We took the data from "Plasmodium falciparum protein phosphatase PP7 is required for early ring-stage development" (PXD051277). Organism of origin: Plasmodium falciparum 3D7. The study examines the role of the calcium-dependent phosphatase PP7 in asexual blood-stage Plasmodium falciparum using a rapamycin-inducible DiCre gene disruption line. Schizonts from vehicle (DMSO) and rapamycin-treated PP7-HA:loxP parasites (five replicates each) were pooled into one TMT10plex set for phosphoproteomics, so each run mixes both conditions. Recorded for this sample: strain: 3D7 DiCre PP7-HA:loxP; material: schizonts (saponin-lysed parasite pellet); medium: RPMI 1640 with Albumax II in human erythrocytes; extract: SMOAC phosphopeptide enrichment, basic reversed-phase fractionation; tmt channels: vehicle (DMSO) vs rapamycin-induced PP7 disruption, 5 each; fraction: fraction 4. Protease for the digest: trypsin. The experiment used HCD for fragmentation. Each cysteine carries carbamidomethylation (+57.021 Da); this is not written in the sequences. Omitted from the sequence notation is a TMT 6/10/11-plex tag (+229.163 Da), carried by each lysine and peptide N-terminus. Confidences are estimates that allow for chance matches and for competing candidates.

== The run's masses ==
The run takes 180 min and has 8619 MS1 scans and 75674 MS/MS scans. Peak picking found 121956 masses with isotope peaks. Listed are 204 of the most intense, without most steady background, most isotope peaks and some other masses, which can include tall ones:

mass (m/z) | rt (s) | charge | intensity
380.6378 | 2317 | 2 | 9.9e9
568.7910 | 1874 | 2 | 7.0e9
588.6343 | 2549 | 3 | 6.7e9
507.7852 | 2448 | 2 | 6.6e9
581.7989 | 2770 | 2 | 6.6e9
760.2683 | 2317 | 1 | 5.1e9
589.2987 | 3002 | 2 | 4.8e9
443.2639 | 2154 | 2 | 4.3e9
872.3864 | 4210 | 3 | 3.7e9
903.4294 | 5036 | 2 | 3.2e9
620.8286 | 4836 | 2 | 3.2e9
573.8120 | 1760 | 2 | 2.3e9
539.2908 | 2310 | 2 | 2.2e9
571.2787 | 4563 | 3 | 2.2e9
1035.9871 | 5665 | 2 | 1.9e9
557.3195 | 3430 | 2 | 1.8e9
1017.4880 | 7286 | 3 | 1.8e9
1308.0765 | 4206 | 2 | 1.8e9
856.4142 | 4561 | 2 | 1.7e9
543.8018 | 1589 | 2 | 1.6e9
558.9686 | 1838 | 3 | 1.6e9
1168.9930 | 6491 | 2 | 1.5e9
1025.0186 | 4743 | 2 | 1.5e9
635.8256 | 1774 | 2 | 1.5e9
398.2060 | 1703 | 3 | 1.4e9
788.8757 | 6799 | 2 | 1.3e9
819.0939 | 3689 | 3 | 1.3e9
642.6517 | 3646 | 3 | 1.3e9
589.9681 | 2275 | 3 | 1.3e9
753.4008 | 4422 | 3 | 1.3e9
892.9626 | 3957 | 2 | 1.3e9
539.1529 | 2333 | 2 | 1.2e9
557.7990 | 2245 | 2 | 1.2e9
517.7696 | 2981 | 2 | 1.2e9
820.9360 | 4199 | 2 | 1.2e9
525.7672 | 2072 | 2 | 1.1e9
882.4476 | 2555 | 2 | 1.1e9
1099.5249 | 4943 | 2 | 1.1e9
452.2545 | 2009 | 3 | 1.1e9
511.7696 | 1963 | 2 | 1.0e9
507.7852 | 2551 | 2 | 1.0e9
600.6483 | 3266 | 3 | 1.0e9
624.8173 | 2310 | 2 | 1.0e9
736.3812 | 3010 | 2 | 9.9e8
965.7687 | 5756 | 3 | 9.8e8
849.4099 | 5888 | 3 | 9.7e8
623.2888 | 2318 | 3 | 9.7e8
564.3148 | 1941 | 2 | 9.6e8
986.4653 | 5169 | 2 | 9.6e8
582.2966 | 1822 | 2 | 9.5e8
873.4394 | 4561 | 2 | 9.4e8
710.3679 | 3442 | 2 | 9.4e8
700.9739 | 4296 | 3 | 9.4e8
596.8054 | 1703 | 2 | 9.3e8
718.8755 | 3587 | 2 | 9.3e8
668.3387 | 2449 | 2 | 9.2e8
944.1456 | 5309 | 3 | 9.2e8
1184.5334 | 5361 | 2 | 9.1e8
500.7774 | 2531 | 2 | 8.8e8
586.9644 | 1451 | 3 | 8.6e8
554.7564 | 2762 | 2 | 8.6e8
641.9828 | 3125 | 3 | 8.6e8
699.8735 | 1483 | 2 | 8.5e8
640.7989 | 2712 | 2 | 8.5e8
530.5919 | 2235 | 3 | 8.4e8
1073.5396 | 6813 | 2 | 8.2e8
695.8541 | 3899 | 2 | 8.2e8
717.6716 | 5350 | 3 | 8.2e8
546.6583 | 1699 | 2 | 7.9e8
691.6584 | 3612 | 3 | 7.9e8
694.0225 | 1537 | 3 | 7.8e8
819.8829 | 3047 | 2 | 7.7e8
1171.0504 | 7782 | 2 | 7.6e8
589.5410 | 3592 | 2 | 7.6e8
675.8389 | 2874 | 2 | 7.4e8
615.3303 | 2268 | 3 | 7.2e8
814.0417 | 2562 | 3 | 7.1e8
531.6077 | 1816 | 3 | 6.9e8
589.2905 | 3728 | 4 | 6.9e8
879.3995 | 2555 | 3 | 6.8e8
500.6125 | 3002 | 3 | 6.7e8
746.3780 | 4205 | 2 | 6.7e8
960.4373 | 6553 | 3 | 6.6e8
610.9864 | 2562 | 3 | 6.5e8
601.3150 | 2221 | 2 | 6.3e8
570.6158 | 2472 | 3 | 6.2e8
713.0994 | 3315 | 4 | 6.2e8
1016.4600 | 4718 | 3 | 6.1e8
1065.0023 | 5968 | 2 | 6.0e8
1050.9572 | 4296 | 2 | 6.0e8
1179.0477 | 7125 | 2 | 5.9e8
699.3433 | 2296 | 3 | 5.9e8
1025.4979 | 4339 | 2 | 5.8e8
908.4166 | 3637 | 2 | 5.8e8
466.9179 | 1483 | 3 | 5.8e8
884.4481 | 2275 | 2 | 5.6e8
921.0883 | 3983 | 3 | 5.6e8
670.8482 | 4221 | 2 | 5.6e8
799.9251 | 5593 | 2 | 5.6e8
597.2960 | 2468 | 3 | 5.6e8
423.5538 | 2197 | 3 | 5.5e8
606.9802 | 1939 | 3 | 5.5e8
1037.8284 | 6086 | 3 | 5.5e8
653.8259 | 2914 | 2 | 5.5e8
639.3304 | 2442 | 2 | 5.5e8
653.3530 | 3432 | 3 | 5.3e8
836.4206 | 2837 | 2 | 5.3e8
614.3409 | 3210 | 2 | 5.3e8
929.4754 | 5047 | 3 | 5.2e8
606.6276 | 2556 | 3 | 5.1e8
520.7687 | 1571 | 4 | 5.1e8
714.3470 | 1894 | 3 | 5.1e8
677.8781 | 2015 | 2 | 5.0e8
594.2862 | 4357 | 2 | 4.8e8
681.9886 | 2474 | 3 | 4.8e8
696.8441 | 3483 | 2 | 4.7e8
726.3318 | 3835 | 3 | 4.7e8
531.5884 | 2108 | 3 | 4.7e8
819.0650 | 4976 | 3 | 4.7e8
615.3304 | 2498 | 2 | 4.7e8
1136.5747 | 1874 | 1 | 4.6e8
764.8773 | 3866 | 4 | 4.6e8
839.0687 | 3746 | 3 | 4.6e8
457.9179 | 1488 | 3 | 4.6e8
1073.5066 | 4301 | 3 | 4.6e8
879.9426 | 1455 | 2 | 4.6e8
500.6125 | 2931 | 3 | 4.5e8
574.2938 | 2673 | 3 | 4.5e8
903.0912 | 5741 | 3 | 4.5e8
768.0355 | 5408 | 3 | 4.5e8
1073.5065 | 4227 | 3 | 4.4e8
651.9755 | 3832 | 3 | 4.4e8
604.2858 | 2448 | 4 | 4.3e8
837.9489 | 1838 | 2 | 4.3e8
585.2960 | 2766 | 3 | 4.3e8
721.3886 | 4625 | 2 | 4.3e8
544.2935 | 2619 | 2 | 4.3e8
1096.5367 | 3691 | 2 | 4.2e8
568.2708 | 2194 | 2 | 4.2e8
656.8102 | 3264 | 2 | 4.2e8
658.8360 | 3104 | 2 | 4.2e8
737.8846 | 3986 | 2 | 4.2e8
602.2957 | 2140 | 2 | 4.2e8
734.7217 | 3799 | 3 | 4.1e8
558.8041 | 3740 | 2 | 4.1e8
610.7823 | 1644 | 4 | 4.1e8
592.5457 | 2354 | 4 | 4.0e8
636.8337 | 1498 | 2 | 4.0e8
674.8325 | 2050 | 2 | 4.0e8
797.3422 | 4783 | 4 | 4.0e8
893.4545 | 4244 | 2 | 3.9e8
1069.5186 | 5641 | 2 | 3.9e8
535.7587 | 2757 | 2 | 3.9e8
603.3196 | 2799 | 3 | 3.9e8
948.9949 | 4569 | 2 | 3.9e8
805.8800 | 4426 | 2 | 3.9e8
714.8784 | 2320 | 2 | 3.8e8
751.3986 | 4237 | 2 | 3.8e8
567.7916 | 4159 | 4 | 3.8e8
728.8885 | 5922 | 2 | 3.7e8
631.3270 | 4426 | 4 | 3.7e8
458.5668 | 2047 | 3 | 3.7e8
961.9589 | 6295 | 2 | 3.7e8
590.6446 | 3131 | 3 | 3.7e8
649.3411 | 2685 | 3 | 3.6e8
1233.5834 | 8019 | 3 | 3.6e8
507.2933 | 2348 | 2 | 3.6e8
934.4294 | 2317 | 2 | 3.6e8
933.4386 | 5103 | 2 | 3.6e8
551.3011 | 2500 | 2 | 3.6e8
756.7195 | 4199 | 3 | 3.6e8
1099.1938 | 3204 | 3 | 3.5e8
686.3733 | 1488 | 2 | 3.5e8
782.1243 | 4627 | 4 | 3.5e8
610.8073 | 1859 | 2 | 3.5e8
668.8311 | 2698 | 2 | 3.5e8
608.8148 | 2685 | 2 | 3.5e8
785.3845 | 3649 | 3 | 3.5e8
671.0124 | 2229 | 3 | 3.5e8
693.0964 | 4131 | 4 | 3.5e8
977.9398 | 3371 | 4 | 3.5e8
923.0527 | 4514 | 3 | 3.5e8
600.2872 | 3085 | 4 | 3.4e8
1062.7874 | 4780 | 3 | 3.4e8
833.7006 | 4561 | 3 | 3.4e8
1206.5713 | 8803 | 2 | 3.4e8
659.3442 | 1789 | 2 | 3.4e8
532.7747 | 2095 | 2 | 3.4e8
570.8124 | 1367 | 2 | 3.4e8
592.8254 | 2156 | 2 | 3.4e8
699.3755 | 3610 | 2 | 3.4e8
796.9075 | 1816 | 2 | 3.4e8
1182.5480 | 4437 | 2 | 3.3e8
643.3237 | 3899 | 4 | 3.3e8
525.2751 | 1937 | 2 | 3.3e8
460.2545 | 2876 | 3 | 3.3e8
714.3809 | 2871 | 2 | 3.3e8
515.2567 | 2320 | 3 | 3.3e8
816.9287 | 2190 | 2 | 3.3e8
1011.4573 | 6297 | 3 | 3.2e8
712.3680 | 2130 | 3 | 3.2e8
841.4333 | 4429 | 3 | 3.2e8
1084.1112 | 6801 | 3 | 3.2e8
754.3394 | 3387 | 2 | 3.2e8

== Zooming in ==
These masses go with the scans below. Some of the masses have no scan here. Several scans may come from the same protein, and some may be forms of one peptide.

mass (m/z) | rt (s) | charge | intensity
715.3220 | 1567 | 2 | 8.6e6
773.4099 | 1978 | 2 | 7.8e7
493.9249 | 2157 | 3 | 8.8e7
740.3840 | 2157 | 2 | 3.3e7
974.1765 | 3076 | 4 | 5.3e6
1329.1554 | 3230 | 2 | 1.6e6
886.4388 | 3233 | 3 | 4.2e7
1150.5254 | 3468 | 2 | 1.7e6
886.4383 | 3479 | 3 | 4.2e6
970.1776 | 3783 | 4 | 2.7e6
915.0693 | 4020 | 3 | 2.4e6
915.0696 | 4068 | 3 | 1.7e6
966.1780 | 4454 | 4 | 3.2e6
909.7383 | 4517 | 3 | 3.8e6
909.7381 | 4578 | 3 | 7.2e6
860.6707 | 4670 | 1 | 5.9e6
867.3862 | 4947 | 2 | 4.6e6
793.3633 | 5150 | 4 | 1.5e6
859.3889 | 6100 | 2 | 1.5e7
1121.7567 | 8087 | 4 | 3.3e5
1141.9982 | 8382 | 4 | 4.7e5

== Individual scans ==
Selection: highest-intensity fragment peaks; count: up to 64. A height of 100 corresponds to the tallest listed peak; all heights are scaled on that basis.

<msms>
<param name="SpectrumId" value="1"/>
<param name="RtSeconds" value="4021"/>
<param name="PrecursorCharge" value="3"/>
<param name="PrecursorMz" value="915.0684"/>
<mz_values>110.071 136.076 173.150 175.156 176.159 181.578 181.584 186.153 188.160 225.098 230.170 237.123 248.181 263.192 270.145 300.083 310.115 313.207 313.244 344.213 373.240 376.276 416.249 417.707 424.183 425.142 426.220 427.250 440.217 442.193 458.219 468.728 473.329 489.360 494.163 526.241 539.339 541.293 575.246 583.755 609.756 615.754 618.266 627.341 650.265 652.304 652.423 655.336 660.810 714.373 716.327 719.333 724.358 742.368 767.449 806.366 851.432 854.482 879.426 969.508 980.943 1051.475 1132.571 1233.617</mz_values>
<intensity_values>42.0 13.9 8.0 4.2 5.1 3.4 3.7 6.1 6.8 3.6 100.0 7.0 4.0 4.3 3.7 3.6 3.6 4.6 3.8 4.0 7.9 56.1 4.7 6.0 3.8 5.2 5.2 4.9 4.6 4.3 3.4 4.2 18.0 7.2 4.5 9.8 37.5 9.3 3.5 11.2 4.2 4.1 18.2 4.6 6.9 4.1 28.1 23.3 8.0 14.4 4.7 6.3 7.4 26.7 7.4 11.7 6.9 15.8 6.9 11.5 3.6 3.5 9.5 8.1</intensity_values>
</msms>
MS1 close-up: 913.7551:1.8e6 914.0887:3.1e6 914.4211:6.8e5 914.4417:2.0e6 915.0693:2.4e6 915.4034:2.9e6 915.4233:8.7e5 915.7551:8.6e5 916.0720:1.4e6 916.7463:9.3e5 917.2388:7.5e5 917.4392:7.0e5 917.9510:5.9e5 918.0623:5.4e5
Top hit: M[Oxidation]NNNSHGDDS[Phospho]ITYDSDIYK
Confidence in the match: firm
Other candidates: none found
Labelled peaks:
376.276 y1+
539.339 y2+
652.423 y3+
767.449 y4+
854.482 y5+
969.508 y6+
1132.571 y7+
1233.617 y8+
719.333 b4+
806.366 b5+
615.754 b9++
427.250 b2-CH4SO+
541.293 b3-CH4SO+
655.336 b4-CH4SO+
742.368 b5-CH4SO+
879.426 b6-CH4SO+
1051.475 b8-CH4SO+
650.265 b10-H3PO4++
310.115 internal HGD
425.142 internal HGDD
110.071 imm. H
136.076 imm. Y
230.170 cleaved tag

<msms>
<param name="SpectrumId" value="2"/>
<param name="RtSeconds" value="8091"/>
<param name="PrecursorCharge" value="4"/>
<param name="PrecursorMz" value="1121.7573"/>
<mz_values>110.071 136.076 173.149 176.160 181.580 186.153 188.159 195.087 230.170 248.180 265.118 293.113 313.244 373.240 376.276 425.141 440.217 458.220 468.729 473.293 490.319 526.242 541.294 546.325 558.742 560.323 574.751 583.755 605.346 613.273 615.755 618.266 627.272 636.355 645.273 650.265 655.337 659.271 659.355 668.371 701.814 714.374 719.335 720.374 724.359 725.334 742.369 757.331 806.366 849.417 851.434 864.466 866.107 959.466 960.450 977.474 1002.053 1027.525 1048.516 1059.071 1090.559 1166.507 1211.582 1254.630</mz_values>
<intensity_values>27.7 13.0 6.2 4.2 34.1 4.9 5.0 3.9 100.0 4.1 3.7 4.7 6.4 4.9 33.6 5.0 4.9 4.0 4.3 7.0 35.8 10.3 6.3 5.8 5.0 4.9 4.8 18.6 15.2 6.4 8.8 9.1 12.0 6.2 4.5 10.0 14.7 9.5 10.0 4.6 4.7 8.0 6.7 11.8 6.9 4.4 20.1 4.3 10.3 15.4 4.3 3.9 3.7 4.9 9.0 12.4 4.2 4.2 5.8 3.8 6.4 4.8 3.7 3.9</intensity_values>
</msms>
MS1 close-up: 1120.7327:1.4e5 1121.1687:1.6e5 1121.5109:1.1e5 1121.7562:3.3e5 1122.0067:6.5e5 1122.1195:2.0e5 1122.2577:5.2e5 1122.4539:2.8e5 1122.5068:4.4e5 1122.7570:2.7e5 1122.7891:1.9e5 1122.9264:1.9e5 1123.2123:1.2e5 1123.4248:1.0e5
Top hit: M[Oxidation]NNNSHGDDS[Phospho]ITYDSDIYKDVYEYIQEDDNK
Confidence in the match: tentative
Other candidates: M[Oxidation]NNNSHGDDSIT[Phospho]YDSDIYKDVYEYIQEDDNK (speculative); M[Oxidation]NNNSHGDDSITYDS[Phospho]DIYKDVYEYIQEDDNK (speculative)
Labelled peaks, assuming the first:
376.276 y1+
490.319 y2+
605.346 y3+
720.374 y4+
849.417 y5+
977.474 y6+
1090.559 y7+
1254.630 y16++
719.335 b4+
806.366 b5+
615.755 b9++
473.293 y2-NH3+
959.466 y6-H2O+
960.450 y6-NH3+
541.294 b3-CH4SO+
655.337 b4-CH4SO+
742.369 b5-CH4SO+
1166.507 b9-CH4SO+
650.265 b10-H3PO4++
757.331 b12-H3PO4++
425.141 internal HGDD
636.355 internal YKD
110.071 imm. H
136.076 imm. Y
230.170 cleaved tag

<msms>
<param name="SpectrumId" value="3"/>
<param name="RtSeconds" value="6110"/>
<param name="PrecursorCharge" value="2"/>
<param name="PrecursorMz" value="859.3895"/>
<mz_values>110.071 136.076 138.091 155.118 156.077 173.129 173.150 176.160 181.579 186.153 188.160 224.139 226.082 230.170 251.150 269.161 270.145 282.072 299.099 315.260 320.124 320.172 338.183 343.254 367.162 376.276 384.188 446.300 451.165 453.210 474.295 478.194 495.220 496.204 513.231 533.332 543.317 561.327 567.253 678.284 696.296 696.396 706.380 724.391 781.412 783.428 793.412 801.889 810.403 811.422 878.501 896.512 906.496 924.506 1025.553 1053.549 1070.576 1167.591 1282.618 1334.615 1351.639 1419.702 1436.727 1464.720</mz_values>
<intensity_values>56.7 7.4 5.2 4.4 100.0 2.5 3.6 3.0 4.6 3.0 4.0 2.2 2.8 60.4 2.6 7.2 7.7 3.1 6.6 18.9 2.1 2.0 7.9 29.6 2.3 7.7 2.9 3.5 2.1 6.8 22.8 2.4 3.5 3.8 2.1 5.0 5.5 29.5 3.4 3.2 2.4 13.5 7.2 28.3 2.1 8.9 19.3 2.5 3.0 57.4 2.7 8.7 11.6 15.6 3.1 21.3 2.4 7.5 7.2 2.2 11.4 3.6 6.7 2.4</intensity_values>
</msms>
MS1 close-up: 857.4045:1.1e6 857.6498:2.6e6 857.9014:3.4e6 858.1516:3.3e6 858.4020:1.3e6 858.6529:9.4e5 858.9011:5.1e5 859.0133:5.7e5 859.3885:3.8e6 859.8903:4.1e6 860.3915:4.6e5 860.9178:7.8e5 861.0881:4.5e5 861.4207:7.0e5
Top hit: IMSYSIENDS[Phospho]IH
Confidence in the match: firm
Other candidates: none found
Labelled peaks:
156.077 y1+
269.161 y2+
343.254 b1+
474.295 b2+
561.327 b3+
724.391 b4+
811.422 b5+
924.506 b6+
1053.549 b7+
1167.591 b8+
1282.618 b9+
251.150 y2-H2O+
338.183 y3-H3PO4+
453.210 y4-H3PO4+
567.253 y5-H3PO4+
696.296 y6-H3PO4+
543.317 b3-H2O+
706.380 b4-H2O+
793.412 b5-H2O+
906.496 b6-H2O+
1351.639 b10-H3PO4+
1464.720 b11-H3PO4+
315.260 a1+
446.300 a2+
533.332 a3+
696.396 a4+
783.428 a5+
896.512 a6+
1025.553 a7+
810.403 precursor-H3PO4++
110.071 imm. H
136.076 imm. Y
230.170 cleaved tag

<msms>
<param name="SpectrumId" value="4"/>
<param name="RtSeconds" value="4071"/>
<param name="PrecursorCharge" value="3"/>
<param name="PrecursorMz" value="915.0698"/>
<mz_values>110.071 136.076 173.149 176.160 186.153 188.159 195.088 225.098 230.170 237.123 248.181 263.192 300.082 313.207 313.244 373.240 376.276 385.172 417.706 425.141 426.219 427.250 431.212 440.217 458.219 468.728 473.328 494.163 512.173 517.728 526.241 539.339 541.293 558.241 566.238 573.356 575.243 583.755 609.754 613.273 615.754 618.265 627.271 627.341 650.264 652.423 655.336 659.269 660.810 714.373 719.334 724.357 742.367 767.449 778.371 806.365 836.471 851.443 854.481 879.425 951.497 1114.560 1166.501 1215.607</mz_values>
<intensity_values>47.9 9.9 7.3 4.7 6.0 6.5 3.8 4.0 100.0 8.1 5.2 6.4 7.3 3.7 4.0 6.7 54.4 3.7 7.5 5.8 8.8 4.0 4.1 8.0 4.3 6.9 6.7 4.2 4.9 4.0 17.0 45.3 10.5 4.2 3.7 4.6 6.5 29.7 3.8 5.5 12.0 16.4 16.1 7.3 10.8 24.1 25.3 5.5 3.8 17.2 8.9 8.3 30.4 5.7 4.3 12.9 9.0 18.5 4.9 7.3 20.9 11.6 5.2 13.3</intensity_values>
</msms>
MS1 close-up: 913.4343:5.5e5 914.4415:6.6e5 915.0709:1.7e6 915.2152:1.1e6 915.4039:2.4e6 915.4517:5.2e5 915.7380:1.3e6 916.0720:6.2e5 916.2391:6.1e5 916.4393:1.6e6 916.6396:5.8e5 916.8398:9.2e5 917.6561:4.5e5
The same precursor as scan 1. A modification may sit on another residue here, which would move the fragments between the two sites. The peaks in common include that scan's b4+, b5+, b9++, y1+, y2+, y3+ and y4+.
Top hit: M[Oxidation]NNNSHGDDSITYDS[Phospho]DIYK
Confidence in the match: good
Other candidates: none found
Labelled peaks:
376.276 y1+
539.339 y2+
652.423 y3+
767.449 y4+
719.334 b4+
806.365 b5+
558.241 b8++
615.754 b9++
659.269 b10++
836.471 y5-H3PO4+
951.497 y6-H3PO4+
1114.560 y7-H3PO4+
1215.607 y8-H3PO4+
427.250 b2-CH4SO+
541.293 b3-CH4SO+
655.336 b4-CH4SO+
742.367 b5-CH4SO+
879.425 b6-CH4SO+
1166.501 b9-CH4SO+
650.264 b10-H2O++
778.371 a5+
425.141 internal HGDD
110.071 imm. H
136.076 imm. Y
230.170 cleaved tag

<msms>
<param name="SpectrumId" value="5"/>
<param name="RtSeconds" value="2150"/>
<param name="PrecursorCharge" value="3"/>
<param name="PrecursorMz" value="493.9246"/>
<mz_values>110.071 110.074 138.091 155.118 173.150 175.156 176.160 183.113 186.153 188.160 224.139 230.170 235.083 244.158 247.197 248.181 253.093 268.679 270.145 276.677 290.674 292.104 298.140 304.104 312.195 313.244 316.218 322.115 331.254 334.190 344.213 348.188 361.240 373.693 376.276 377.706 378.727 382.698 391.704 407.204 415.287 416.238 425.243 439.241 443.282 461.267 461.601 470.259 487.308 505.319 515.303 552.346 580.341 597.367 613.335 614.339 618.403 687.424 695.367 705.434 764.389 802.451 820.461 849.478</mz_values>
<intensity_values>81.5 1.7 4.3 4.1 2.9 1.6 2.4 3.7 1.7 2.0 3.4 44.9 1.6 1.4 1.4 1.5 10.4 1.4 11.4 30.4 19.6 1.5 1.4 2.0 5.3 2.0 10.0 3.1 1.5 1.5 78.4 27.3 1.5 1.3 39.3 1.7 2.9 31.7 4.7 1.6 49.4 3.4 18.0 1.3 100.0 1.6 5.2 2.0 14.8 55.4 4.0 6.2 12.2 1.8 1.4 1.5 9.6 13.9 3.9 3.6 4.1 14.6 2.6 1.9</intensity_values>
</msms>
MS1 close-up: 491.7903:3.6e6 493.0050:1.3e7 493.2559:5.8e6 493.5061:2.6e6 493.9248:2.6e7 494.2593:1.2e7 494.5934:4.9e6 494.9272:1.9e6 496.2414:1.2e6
Top hit: NVHDS[Phospho]IEK
Confidence in the match: firm
Other candidates: none found
Labelled peaks:
376.276 y1+
505.319 y2+
618.403 y3+
344.213 b1+
443.282 b2+
580.341 b3+
290.674 b3++
695.367 b4+
348.188 b4++
487.308 y2-H2O+
244.158 y2-H2O++
687.424 y4-H3PO4+
802.451 y5-H3PO4+
470.259 y6-H3PO4++
764.389 b5-H3PO4+
382.698 b5-H3PO4++
439.241 b6-H3PO4++
316.218 a1+
415.287 a2+
552.346 a3+
461.267 precursor-H3PO4+++
253.093 internal HD
110.071 imm. H
230.170 cleaved tag

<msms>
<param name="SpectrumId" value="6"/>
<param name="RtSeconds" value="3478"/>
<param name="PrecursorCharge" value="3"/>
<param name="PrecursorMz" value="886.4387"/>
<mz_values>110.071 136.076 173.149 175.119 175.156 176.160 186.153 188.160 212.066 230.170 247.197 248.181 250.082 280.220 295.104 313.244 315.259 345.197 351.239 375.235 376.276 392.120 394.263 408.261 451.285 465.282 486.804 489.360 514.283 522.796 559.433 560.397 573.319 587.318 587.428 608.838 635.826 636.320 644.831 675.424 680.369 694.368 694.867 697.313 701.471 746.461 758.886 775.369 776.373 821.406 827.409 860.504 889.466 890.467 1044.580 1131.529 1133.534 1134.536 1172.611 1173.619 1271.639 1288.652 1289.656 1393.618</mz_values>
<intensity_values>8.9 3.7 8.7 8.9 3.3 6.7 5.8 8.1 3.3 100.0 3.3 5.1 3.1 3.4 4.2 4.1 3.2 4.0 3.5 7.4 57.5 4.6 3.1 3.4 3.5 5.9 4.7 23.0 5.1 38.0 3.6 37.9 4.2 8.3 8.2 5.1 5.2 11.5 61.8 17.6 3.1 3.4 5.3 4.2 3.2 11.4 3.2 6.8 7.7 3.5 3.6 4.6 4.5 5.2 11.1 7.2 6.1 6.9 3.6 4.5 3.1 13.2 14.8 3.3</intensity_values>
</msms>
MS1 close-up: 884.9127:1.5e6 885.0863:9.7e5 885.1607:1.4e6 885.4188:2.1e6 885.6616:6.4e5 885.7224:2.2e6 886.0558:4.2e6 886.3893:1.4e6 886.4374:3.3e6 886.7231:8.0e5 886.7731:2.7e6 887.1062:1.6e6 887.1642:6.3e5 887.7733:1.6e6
Top hit: KNNNDEDVES[Phospho]NNADALK
Confidence in the match: firm
Other candidates: none found
Labelled peaks:
376.276 y1+
489.360 y2+
560.397 y3+
675.424 y4+
746.461 y5+
860.504 y6+
587.428 b1+
701.471 b2+
351.239 b2++
408.261 b3++
465.282 b4++
1044.580 b5+
522.796 b5++
1173.619 b6+
587.318 b6++
1288.652 b7+
644.831 b7++
694.368 b8++
758.886 b9++
1172.611 y9-H3PO4+
514.283 b5-NH3++
1271.639 b7-NH3+
635.826 b7-H2O++
636.320 b7-NH3++
559.433 a1+
230.170 cleaved tag
694.867 b8++ isotope
1289.656 b7+ isotope

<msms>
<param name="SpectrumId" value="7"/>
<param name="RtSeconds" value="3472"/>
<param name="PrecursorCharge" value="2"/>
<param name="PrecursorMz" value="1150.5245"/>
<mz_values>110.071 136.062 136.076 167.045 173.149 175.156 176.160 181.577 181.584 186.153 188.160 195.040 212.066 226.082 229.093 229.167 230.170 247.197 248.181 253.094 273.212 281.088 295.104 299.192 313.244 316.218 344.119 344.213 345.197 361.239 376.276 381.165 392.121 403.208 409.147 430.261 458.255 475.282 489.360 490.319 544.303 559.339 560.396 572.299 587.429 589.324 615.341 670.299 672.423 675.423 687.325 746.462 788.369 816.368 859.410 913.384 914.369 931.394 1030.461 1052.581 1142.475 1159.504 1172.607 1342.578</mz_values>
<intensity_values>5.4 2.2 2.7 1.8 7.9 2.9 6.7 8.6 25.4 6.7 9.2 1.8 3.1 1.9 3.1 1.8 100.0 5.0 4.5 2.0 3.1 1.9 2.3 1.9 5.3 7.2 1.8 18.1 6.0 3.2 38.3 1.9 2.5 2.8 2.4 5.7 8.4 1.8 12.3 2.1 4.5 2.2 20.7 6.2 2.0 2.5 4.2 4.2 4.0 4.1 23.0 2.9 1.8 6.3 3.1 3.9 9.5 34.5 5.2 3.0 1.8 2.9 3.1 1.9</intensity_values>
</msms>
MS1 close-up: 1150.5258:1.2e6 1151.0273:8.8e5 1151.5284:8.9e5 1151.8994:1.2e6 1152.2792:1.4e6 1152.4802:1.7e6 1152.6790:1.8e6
Against scan 6, the neutral mass is about 357.26 Da lighter. The peaks in common include that scan's y1+, y2+, y3+, y4+ and y5+. Moved by the same mass: that scan's b2+ to 344.213 (b1+ here), b5+ to 687.325 (b4+ here), b6+ to 816.368 (b5+ here), b7+ to 931.394 (b6+ here).
Top hit: NNNDEDVES[Phospho]NNADALK
Confidence in the match: firm
Other candidates: none found
Labelled peaks:
376.276 y1+
489.360 y2+
560.396 y3+
675.423 y4+
746.462 y5+
344.213 b1+
458.255 b2+
572.299 b3+
687.325 b4+
816.368 b5+
931.394 b6+
1030.461 b7+
1159.504 b8+
1172.607 y9-H3PO4+
670.299 b4-NH3+
913.384 b6-H2O+
914.369 b6-NH3+
1142.475 b8-NH3+
1342.578 b10-H3PO4+
316.218 a1+
430.261 a2+
544.303 a3+
788.369 a5+
229.093 internal NN
344.119 internal NND
230.170 cleaved tag

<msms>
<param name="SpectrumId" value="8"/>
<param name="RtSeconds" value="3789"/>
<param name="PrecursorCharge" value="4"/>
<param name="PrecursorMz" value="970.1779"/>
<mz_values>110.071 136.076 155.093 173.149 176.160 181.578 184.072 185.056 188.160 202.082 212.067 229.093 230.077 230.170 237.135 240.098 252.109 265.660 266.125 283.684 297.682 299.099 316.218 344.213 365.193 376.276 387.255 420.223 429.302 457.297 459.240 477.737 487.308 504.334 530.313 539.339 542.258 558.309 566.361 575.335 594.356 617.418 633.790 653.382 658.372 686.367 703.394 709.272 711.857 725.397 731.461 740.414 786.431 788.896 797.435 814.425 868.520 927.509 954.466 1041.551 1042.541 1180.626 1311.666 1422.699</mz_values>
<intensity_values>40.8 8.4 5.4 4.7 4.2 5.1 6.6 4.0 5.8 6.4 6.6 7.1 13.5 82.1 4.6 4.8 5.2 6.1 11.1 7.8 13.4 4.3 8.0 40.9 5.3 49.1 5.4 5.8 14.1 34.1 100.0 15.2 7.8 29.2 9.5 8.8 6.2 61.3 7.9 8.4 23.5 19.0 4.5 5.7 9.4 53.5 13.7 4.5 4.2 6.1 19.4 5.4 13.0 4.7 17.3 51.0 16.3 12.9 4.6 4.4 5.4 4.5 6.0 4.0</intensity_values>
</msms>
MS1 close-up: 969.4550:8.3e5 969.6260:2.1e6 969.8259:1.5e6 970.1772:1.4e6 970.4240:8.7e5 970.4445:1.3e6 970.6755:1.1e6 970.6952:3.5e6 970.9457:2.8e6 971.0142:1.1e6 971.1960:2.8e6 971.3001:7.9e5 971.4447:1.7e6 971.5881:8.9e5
Top hit: NIHMNDENS[Phospho]LM[Oxidation]DNDGERNNSNNNIGSNYK
Confidence in the match: good
Other candidates: none found
Labelled peaks:
376.276 y1+
539.339 y2+
653.382 y3+
740.414 y4+
797.435 y5+
344.213 b1+
457.297 b2+
594.356 b3+
297.682 b3++
725.397 b4+
420.223 b5++
954.466 b6+
477.737 b6++
542.258 b7++
633.790 b9-H3PO4++
316.218 a1+
429.302 a2+
566.361 a3+
110.071 imm. H
136.076 imm. Y
230.170 cleaved tag

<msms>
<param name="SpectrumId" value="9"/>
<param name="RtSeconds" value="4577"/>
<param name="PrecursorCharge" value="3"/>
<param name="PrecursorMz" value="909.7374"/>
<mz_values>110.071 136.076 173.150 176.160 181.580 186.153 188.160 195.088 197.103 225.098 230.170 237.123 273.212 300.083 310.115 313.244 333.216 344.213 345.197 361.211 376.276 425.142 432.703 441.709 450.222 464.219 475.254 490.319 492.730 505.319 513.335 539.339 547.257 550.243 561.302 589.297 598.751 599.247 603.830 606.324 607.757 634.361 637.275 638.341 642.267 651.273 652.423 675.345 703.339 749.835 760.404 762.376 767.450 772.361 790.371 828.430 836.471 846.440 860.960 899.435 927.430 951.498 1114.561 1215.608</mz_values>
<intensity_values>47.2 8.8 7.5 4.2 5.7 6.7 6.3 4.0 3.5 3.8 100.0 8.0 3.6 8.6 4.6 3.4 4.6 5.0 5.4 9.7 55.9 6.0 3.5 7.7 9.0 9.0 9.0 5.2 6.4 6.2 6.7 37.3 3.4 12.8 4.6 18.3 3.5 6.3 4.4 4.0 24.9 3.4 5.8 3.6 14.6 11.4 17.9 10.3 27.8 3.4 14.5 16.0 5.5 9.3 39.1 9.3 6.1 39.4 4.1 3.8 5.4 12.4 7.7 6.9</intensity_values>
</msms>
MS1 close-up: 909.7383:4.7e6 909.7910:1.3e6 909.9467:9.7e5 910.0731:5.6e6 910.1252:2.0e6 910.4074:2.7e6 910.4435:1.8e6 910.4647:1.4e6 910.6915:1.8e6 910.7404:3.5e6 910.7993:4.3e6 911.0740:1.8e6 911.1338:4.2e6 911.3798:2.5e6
Compared with scan 1, this peptide measures about 15.99 Da lighter. The peaks in common include scan 1's y1+, y2+, y3+ and y4+. Moved by the same mass, divided by the ion's charge: that scan's b4+ to 703.339, b5+ to 790.371, b9++ to 607.757.
Top hit: MNNNSHGDDSITYDS[Phospho]DIYK
Confidence in the match: firm
Other candidates: none found
Labelled peaks:
376.276 y1+
539.339 y2+
652.423 y3+
767.450 y4+
361.211 b1+
475.254 b2+
589.297 b3+
703.339 b4+
790.371 b5+
927.430 b6+
464.219 b6++
492.730 b7++
550.243 b8++
607.757 b9++
651.273 b10++
836.471 y5-H3PO4+
951.498 y6-H3PO4+
1114.561 y7-H3PO4+
1215.608 y8-H3PO4+
772.361 b5-H2O+
598.751 b9-H2O++
599.247 b9-NH3++
642.267 b10-H2O++
333.216 a1+
561.302 a3+
675.345 a4+
762.376 a5+
899.435 a6+
195.088 internal HG
197.103 internal SH-CO
225.098 internal SH
310.115 internal HGD
425.142 internal HGDD
110.071 imm. H
136.076 imm. Y
230.170 cleaved tag

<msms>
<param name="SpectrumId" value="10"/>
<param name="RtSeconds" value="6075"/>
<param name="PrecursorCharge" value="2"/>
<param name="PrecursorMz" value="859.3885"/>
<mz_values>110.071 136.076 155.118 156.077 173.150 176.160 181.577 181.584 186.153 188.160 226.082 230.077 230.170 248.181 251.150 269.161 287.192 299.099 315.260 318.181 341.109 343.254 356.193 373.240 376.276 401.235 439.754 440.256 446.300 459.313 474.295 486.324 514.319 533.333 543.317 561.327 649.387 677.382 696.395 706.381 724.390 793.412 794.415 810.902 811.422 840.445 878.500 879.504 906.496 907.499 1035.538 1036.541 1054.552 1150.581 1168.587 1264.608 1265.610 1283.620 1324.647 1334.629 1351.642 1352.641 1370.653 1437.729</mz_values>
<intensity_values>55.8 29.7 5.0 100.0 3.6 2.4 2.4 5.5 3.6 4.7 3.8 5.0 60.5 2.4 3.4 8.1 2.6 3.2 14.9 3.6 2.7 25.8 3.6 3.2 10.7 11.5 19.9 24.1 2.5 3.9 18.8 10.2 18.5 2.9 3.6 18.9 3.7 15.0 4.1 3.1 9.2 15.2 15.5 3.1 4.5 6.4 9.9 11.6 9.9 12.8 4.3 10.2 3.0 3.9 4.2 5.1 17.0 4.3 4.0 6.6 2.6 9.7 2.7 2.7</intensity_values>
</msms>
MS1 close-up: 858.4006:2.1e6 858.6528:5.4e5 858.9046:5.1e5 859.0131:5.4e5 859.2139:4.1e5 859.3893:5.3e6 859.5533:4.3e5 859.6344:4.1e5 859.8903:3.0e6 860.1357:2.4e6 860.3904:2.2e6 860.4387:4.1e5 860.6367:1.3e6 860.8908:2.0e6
The same precursor as scan 3. A modification may sit on another residue here, which would move the fragments between the two sites. Recurring here: that scan's b1+, b2+, b3+, b4+, y1+ and y2+.
Top hit: IMSYS[Phospho]IENDSIH
Confidence in the match: firm
Other candidates: none found
Labelled peaks:
156.077 y1+
269.161 y2+
356.193 y3+
343.254 b1+
474.295 b2+
561.327 b3+
724.390 b4+
251.150 y2-H2O+
543.317 b3-H2O+
706.381 b4-H2O+
793.412 b5-H3PO4+
906.496 b6-H3PO4+
1035.538 b7-H3PO4+
1264.608 b9-H3PO4+
1351.642 b10-H3PO4+
315.260 a1+
446.300 a2+
533.333 a3+
696.395 a4+
230.077 internal ND
110.071 imm. H
136.076 imm. Y
230.170 cleaved tag
794.415 b5-H3PO4+ isotope

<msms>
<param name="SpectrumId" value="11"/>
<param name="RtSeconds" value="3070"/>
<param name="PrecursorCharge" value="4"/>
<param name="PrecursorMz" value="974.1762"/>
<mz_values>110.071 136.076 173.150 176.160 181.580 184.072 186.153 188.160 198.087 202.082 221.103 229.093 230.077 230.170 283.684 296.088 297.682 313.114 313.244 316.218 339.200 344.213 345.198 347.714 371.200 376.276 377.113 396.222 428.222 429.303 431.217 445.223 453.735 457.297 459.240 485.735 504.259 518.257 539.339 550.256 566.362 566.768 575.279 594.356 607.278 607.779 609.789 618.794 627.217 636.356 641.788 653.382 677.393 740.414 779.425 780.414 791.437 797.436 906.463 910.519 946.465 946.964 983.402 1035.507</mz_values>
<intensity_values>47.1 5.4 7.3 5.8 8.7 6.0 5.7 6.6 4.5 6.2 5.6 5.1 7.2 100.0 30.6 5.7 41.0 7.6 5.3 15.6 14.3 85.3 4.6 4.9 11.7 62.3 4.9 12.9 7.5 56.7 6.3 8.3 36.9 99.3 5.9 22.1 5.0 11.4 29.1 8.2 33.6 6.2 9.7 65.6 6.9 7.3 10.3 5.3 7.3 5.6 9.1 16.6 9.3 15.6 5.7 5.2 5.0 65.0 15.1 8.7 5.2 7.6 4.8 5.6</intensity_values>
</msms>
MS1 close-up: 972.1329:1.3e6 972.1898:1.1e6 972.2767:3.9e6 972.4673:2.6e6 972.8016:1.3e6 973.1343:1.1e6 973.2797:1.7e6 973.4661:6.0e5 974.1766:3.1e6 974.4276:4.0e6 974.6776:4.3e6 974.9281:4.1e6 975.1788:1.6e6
Against scan 8, the neutral mass is about 15.99 Da heavier. The peaks in common include that scan's b2+, b3+, b3++, y1+, y2+, y3+, y4+ and y5+. Shifted by that mass, divided by the ion's charge: scan 8's b5++ to 428.222, b6++ to 485.735, b7++ to 550.256.
Top hit: NIHM[Oxidation]NDENS[Phospho]LM[Oxidation]DNDGERNNSNNNIGSNYK
Confidence in the match: fair
Other candidates: NIHM[Oxidation]NDENSLM[Oxidation]DNDGERNNS[Phospho]NNNIGSNYK (speculative)
Labelled peaks, assuming the first:
376.276 y1+
539.339 y2+
653.382 y3+
740.414 y4+
797.436 y5+
910.519 y6+
344.213 b1+
457.297 b2+
594.356 b3+
297.682 b3++
371.200 b4++
428.222 b5++
485.735 b6++
550.256 b7++
607.278 b8++
636.356 y3-NH3+
779.425 y5-H2O+
780.414 y5-NH3+
946.465 y15-H2O++
946.964 y15-NH3++
677.393 b4-CH4SO+
791.437 b5-CH4SO+
906.463 b6-CH4SO+
1035.507 b7-CH4SO+
641.788 b9-H3PO4++
316.218 a1+
429.303 a2+
566.362 a3+
184.072 internal NS-H2O
202.082 internal NS
229.093 internal NN
230.077 internal ND
377.113 internal M[Oxidation]ND
110.071 imm. H
136.076 imm. Y
230.170 cleaved tag
607.779 b8++ isotope

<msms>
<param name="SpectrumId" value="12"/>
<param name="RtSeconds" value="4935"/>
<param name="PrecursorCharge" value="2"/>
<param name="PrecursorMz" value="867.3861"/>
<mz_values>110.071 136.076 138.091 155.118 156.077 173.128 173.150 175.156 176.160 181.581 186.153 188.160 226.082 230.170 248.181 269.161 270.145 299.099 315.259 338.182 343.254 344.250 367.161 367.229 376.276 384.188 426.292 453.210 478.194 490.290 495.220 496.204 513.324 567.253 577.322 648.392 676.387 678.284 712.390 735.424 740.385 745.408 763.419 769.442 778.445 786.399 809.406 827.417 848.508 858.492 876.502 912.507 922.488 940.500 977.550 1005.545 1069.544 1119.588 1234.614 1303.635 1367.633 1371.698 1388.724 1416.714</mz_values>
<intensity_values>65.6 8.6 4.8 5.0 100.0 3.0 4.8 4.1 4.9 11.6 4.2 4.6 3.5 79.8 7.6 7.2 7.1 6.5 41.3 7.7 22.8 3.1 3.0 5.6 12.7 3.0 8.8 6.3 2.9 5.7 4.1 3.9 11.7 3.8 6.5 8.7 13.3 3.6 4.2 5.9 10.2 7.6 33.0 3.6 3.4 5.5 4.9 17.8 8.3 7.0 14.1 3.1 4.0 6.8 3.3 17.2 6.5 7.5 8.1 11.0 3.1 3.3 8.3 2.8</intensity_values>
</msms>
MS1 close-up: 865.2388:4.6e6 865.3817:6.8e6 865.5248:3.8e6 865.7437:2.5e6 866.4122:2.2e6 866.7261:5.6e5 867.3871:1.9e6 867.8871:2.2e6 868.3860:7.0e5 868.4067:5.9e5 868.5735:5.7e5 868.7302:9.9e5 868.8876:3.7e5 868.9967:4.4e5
Relative to scan 3, the neutral mass is about 15.99 Da heavier. Recurring here: that scan's b1+, y1+ and y2+. Shifted by that mass: scan 3's b2+ to 490.290, b3+ to 577.322, b4+ to 740.385, b5+ to 827.417, b6+ to 940.500.
Top hit: IM[Oxidation]SYSIENDS[Phospho]IH
Confidence in the match: firm
Other candidates: none found
Labelled peaks:
156.077 y1+
269.161 y2+
343.254 b1+
490.290 b2+
577.322 b3+
740.385 b4+
827.417 b5+
940.500 b6+
1069.544 b7+
338.182 y3-H3PO4+
453.210 y4-H3PO4+
567.253 y5-H3PO4+
426.292 b2-CH4SO+
513.324 b3-CH4SO+
676.387 b4-CH4SO+
763.419 b5-CH4SO+
809.406 b5-H2O+
876.502 b6-CH4SO+
922.488 b6-H2O+
1005.545 b7-CH4SO+
1119.588 b8-CH4SO+
1234.614 b9-CH4SO+
1367.633 b10-H3PO4+
315.259 a1+
712.390 a4+
912.507 a6+
110.071 imm. H
136.076 imm. Y
230.170 cleaved tag

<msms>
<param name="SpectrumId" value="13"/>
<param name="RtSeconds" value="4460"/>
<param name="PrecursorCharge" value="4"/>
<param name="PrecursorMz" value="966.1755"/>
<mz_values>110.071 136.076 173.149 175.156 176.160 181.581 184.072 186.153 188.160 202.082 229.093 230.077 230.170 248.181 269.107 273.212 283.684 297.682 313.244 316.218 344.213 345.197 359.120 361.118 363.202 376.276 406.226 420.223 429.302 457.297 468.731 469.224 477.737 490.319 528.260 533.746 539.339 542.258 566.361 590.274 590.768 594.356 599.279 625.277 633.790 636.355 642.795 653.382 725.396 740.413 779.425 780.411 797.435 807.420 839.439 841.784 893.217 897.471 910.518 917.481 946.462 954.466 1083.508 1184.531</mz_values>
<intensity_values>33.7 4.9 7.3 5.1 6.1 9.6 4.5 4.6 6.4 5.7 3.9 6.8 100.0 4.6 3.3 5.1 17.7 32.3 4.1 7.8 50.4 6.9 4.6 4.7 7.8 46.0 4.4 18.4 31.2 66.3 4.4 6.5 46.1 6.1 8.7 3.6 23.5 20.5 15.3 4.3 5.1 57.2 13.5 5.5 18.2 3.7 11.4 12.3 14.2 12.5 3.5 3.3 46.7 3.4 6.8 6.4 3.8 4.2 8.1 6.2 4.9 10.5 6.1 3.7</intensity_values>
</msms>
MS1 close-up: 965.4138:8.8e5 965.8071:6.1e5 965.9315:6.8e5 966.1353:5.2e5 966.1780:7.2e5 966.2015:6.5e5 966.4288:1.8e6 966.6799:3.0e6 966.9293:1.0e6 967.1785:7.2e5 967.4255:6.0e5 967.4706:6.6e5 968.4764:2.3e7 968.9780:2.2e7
Relative to scan 8, the neutral mass is about 16.01 Da lighter. Shared peaks include scan 8's b6+, b6++, b7++, y1+, y2+, y3+, y4+ and y5+.
Top hit: NIHMNDENSLMDNDGERNNS[Phospho]NNNIGSNYK
Confidence in the match: fair
Other candidates: NIHMNDENS[Phospho]LMDNDGERNNSNNNIGSNYK (speculative)
Labelled peaks, assuming the first:
376.276 y1+
539.339 y2+
653.382 y3+
740.413 y4+
797.435 y5+
910.518 y6+
344.213 b1+
457.297 b2+
594.356 b3+
297.682 b3++
725.396 b4+
363.202 b4++
839.439 b5+
420.223 b5++
954.466 b6+
477.737 b6++
1083.508 b7+
542.258 b7++
599.279 b8++
642.795 b9++
636.355 y3-NH3+
779.425 y5-H2O+
780.411 y5-NH3+
946.462 y15-H3PO4++
468.731 b6-H2O++
469.224 b6-NH3++
533.746 b7-NH3++
590.274 b8-H2O++
590.768 b8-NH3++
633.790 b9-H2O++
316.218 a1+
429.302 a2+
566.361 a3+
184.072 internal NS-H2O
202.082 internal NS
229.093 internal NN
230.077 internal ND
269.107 internal HM
359.120 internal NDE
361.118 internal MND
110.071 imm. H
136.076 imm. Y
230.170 cleaved tag

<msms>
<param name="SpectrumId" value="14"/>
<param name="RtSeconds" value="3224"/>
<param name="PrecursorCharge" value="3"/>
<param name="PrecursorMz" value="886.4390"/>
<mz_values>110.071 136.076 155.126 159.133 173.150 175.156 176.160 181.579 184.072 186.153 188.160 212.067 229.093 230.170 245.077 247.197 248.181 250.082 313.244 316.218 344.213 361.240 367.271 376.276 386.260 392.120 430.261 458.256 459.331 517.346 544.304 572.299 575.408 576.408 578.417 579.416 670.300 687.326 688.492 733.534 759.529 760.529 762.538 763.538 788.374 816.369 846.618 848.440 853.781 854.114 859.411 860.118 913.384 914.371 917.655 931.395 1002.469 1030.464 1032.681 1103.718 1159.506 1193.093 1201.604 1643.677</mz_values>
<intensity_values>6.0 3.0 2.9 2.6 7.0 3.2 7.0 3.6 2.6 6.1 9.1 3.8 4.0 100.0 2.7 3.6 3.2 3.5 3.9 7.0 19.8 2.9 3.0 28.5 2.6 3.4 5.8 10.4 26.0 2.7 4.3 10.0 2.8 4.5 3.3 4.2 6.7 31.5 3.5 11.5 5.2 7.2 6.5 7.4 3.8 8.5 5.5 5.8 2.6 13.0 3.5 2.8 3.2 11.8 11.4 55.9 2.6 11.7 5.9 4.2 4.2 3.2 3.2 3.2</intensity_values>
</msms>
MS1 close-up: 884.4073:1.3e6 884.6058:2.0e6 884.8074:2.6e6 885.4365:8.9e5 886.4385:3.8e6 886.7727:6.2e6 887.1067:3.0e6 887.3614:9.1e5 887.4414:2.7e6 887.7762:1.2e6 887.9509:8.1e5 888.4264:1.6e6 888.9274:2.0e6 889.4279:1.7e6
Relative to scan 7, the neutral mass is about 357.26 Da heavier. Recurring here: scan 7's b2+, b3+, b4+, b5+, b6+, b7+, b8+ and y1+. Shifted by that mass: that scan's y2+ to 846.618 (y3+ here), y3+ to 917.655 (y4+ here), y4+ to 1032.681 (y5+ here), y5+ to 1103.718 (y6+ here).
Top hit: NNNDEDVES[Phospho]NNADALKK
Confidence in the match: firm
Other candidates: none found
Labelled peaks:
376.276 y1+
733.534 y2+
367.271 y2++
846.618 y3+
917.655 y4+
459.331 y4++
1032.681 y5+
1103.718 y6+
344.213 b1+
458.256 b2+
572.299 b3+
687.326 b4+
816.369 b5+
931.395 b6+
1030.464 b7+
1159.506 b8+
670.300 b4-NH3+
913.384 b6-H2O+
914.371 b6-NH3+
316.218 a1+
430.261 a2+
544.304 a3+
788.374 a5+
1002.469 a7+
853.781 precursor-H3PO4+++
229.093 internal NN
245.077 internal DE
230.170 cleaved tag

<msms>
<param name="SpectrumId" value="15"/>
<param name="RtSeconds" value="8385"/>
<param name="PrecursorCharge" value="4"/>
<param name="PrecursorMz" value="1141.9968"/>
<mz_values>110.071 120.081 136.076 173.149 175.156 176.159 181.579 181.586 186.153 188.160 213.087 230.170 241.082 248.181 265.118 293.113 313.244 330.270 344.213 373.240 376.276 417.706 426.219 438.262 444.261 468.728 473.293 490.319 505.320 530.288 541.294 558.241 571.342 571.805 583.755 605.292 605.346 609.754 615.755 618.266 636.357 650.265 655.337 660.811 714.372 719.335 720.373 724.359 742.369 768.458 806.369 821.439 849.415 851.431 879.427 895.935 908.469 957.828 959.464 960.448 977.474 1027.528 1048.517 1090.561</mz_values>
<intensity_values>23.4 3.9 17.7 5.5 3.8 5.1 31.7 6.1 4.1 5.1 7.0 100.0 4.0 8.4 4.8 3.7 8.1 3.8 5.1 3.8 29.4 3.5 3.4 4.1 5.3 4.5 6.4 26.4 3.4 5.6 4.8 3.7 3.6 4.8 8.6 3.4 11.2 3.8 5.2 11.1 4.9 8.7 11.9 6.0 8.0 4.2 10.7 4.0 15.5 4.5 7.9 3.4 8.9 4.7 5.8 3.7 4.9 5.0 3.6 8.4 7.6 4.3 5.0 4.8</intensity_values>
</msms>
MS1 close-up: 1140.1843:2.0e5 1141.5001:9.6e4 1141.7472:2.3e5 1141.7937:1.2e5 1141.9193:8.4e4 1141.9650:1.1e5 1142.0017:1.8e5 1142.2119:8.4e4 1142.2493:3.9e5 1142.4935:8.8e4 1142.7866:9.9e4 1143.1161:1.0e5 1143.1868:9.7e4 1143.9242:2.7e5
Top hit: M[Oxidation]NNNSHGDDS[Phospho]ITYDS[Phospho]DIYKDVYEYIQEDDNK at M+1
Confidence in the match: speculative
Other candidates: M[Oxidation]NNNSHGDDS[Phospho]IT[Phospho]YDSDIYKDVYEYIQEDDNK at M+1 (speculative); M[Oxidation]NNNSHGDDS[Phospho]ITY[Phospho]DSDIYKDVYEYIQEDDNK at M+1 (speculative); M[Oxidation]NNNSHGDDS[Phospho]ITYDSDIYKDVY[Phospho]EYIQEDDNK at M+1 (speculative)
Labelled peaks, assuming the first:
376.276 y1+
490.319 y2+
605.346 y3+
720.373 y4+
849.415 y5+
977.474 y6+
1090.561 y7+
605.292 b3+
719.335 b4+
806.369 b5+
558.241 b8++
615.755 b9++
473.293 y2-NH3+
959.464 y6-H2O+
960.448 y6-NH3+
541.294 b3-CH4SO+
655.337 b4-CH4SO+
742.369 b5-CH4SO+
879.427 b6-CH4SO+
650.265 b10-H3PO4++
636.357 internal YKD
110.071 imm. H
136.076 imm. Y
230.170 cleaved tag

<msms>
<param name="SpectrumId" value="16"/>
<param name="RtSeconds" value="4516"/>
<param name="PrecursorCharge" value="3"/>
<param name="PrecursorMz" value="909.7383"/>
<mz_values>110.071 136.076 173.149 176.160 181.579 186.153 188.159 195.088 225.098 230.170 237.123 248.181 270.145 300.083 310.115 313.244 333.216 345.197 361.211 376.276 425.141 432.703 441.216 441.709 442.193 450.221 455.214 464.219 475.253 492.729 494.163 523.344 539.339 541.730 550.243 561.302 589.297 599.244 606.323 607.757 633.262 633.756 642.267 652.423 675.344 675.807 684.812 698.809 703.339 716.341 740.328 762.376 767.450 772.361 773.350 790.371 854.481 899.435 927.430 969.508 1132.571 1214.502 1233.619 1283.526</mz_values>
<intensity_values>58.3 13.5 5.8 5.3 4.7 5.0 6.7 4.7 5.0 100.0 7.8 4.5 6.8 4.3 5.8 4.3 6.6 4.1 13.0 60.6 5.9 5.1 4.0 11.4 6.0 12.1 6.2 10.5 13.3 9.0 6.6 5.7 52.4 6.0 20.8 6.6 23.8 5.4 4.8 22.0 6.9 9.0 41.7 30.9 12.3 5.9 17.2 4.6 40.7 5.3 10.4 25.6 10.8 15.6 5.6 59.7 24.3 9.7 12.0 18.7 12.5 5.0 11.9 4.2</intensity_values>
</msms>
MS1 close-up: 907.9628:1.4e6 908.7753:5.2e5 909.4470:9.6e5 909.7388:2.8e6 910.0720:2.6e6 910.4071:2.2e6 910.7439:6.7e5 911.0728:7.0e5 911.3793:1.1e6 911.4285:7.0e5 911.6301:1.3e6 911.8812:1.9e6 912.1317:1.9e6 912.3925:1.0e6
Same precursor as scan 9. A modification may sit on another residue here, which would move the fragments between the two sites. Recurring here: scan 9's b6++, b7++, b8++, b9++, y1+, y2+, y3+ and y4+.
Top hit: MNNNSHGDDS[Phospho]ITYDSDIYK
Confidence in the match: firm
Other candidates: none found
Labelled peaks:
376.276 y1+
539.339 y2+
652.423 y3+
767.450 y4+
854.481 y5+
969.508 y6+
1132.571 y7+
1233.619 y8+
361.211 b1+
475.253 b2+
589.297 b3+
703.339 b4+
790.371 b5+
927.430 b6+
464.219 b6++
492.729 b7++
550.243 b8++
1214.502 b9+
607.757 b9++
772.361 b5-H2O+
773.350 b5-NH3+
455.214 b6-H2O++
541.730 b8-NH3++
599.244 b9-NH3++
1283.526 b10-H3PO4+
642.267 b10-H3PO4++
698.809 b11-H3PO4++
333.216 a1+
561.302 a3+
675.344 a4+
762.376 a5+
899.435 a6+
195.088 internal HG
225.098 internal SH
310.115 internal HGD
425.141 internal HGDD
110.071 imm. H
136.076 imm. Y
230.170 cleaved tag

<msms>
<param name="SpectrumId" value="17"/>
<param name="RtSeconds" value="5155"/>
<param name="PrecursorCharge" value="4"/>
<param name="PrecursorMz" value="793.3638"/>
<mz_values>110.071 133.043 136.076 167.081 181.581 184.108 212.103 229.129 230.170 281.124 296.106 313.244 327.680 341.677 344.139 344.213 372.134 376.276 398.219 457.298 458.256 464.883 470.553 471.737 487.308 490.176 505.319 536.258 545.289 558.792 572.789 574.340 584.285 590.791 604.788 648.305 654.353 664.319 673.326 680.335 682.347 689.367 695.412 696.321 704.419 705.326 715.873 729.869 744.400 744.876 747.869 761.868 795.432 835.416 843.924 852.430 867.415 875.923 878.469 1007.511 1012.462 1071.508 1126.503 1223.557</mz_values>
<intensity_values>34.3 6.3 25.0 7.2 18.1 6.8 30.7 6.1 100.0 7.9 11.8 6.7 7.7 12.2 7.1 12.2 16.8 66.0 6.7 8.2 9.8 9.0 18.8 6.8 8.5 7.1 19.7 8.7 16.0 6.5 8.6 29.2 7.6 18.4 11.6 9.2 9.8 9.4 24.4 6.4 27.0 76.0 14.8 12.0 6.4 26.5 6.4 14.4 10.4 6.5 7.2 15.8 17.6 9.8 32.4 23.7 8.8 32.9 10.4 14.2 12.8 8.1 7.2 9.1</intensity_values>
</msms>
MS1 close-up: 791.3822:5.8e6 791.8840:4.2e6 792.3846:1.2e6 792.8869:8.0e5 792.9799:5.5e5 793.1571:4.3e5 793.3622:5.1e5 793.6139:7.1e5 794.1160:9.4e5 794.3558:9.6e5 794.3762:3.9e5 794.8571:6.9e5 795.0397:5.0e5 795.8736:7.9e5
Top hit: NNSHLM[Oxidation]EHSNLLDVPNCYDS[Phospho]EK
Confidence in the match: firm
Other candidates: none found
Labelled peaks:
376.276 y1+
505.319 y2+
344.213 b1+
458.256 b2+
545.289 b3+
682.347 b4+
341.677 b4++
795.432 b5+
398.219 b5++
471.737 b6++
1071.508 b7+
536.258 b7++
604.788 b8++
648.305 b9++
705.326 b10++
470.553 b10+++
761.868 b11++
875.923 b13++
584.285 b13+++
487.308 y2-H2O+
574.340 y3-H3PO4+
689.367 y4-H3PO4+
852.430 y5-H3PO4+
1012.462 y6-H3PO4+
1126.503 y7-H3PO4+
1223.557 y8-H3PO4+
878.469 b6-CH4SO+
1007.511 b7-CH4SO+
696.321 b10-H2O++
867.415 b13-NH3++
654.353 a4+
184.108 internal PN-CO
212.103 internal PN
372.134 internal PNC
110.071 imm. H
133.043 imm. C(cam)
136.076 imm. Y
230.170 cleaved tag

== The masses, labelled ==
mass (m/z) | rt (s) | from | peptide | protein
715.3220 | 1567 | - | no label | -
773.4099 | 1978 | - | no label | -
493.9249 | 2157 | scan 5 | NVHDS[Phospho]IEK | Ankyrin-repeat protein, putative (C6KTA7)
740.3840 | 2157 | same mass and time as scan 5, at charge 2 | NVHDS[Phospho]IEK | Ankyrin-repeat protein, putative (C6KTA7)
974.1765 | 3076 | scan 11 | NIHM[Oxidation]NDENS[Phospho]LM[Oxidation]DNDGERNNSNNNIGSNYK (site uncertain) | Ankyrin-repeat protein, putative (C6KTA7)
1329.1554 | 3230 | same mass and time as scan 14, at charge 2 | NNNDEDVES[Phospho]NNADALKK | Ankyrin-repeat protein, putative (C6KTA7)
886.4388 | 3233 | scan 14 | NNNDEDVES[Phospho]NNADALKK | Ankyrin-repeat protein, putative (C6KTA7)
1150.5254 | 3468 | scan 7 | NNNDEDVES[Phospho]NNADALK | Ankyrin-repeat protein, putative (C6KTA7)
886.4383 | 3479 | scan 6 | KNNNDEDVES[Phospho]NNADALK | Ankyrin-repeat protein, putative (C6KTA7)
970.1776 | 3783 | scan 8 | NIHMNDENS[Phospho]LM[Oxidation]DNDGERNNSNNNIGSNYK | Ankyrin-repeat protein, putative (C6KTA7)
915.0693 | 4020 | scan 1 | M[Oxidation]NNNSHGDDS[Phospho]ITYDSDIYK | Ankyrin-repeat protein, putative (C6KTA7)
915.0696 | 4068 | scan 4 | M[Oxidation]NNNSHGDDSITYDS[Phospho]DIYK | Ankyrin-repeat protein, putative (C6KTA7)
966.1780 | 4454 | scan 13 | NIHMNDENSLMDNDGERNNS[Phospho]NNNIGSNYK (site uncertain) | Ankyrin-repeat protein, putative (C6KTA7)
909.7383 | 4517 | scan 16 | MNNNSHGDDS[Phospho]ITYDSDIYK | Ankyrin-repeat protein, putative (C6KTA7)
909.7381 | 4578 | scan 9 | MNNNSHGDDSITYDS[Phospho]DIYK | Ankyrin-repeat protein, putative (C6KTA7)
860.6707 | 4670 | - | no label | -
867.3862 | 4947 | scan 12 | IM[Oxidation]SYSIENDS[Phospho]IH | Ankyrin-repeat protein, putative (C6KTA7)
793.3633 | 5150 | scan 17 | NNSHLM[Oxidation]EHSNLLDVPNCYDS[Phospho]EK | Ankyrin-repeat protein, putative (C6KTA7)
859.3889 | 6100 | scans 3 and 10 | IMSYSIENDS[Phospho]IH | Ankyrin-repeat protein, putative (C6KTA7)
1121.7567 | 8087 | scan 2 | M[Oxidation]NNNSHGDDS[Phospho]ITYDSDIYKDVYEYIQEDDNK (site uncertain) | Ankyrin-repeat protein, putative (C6KTA7)
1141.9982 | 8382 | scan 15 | M[Oxidation]NNNSHGDDS[Phospho]ITYDS[Phospho]DIYKDVYEYIQEDDNK at M+1 (only a guess) | Ankyrin-repeat protein, putative (C6KTA7), if the peptide is right

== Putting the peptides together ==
- Scans 1, 2, 3, 4, 5, 6, 7, 8, 9, 10, 11, 12, 13, 14, 16 and 17: 9 peptides of Ankyrin-repeat protein, putative (PF3D7_0627100, C6KTA7). These scans cover residues 661-668, 763-784, 797-827, 869-897, 1275-1292 and 1701-1712 of its 1712 residues. Scan 15 may belong here too.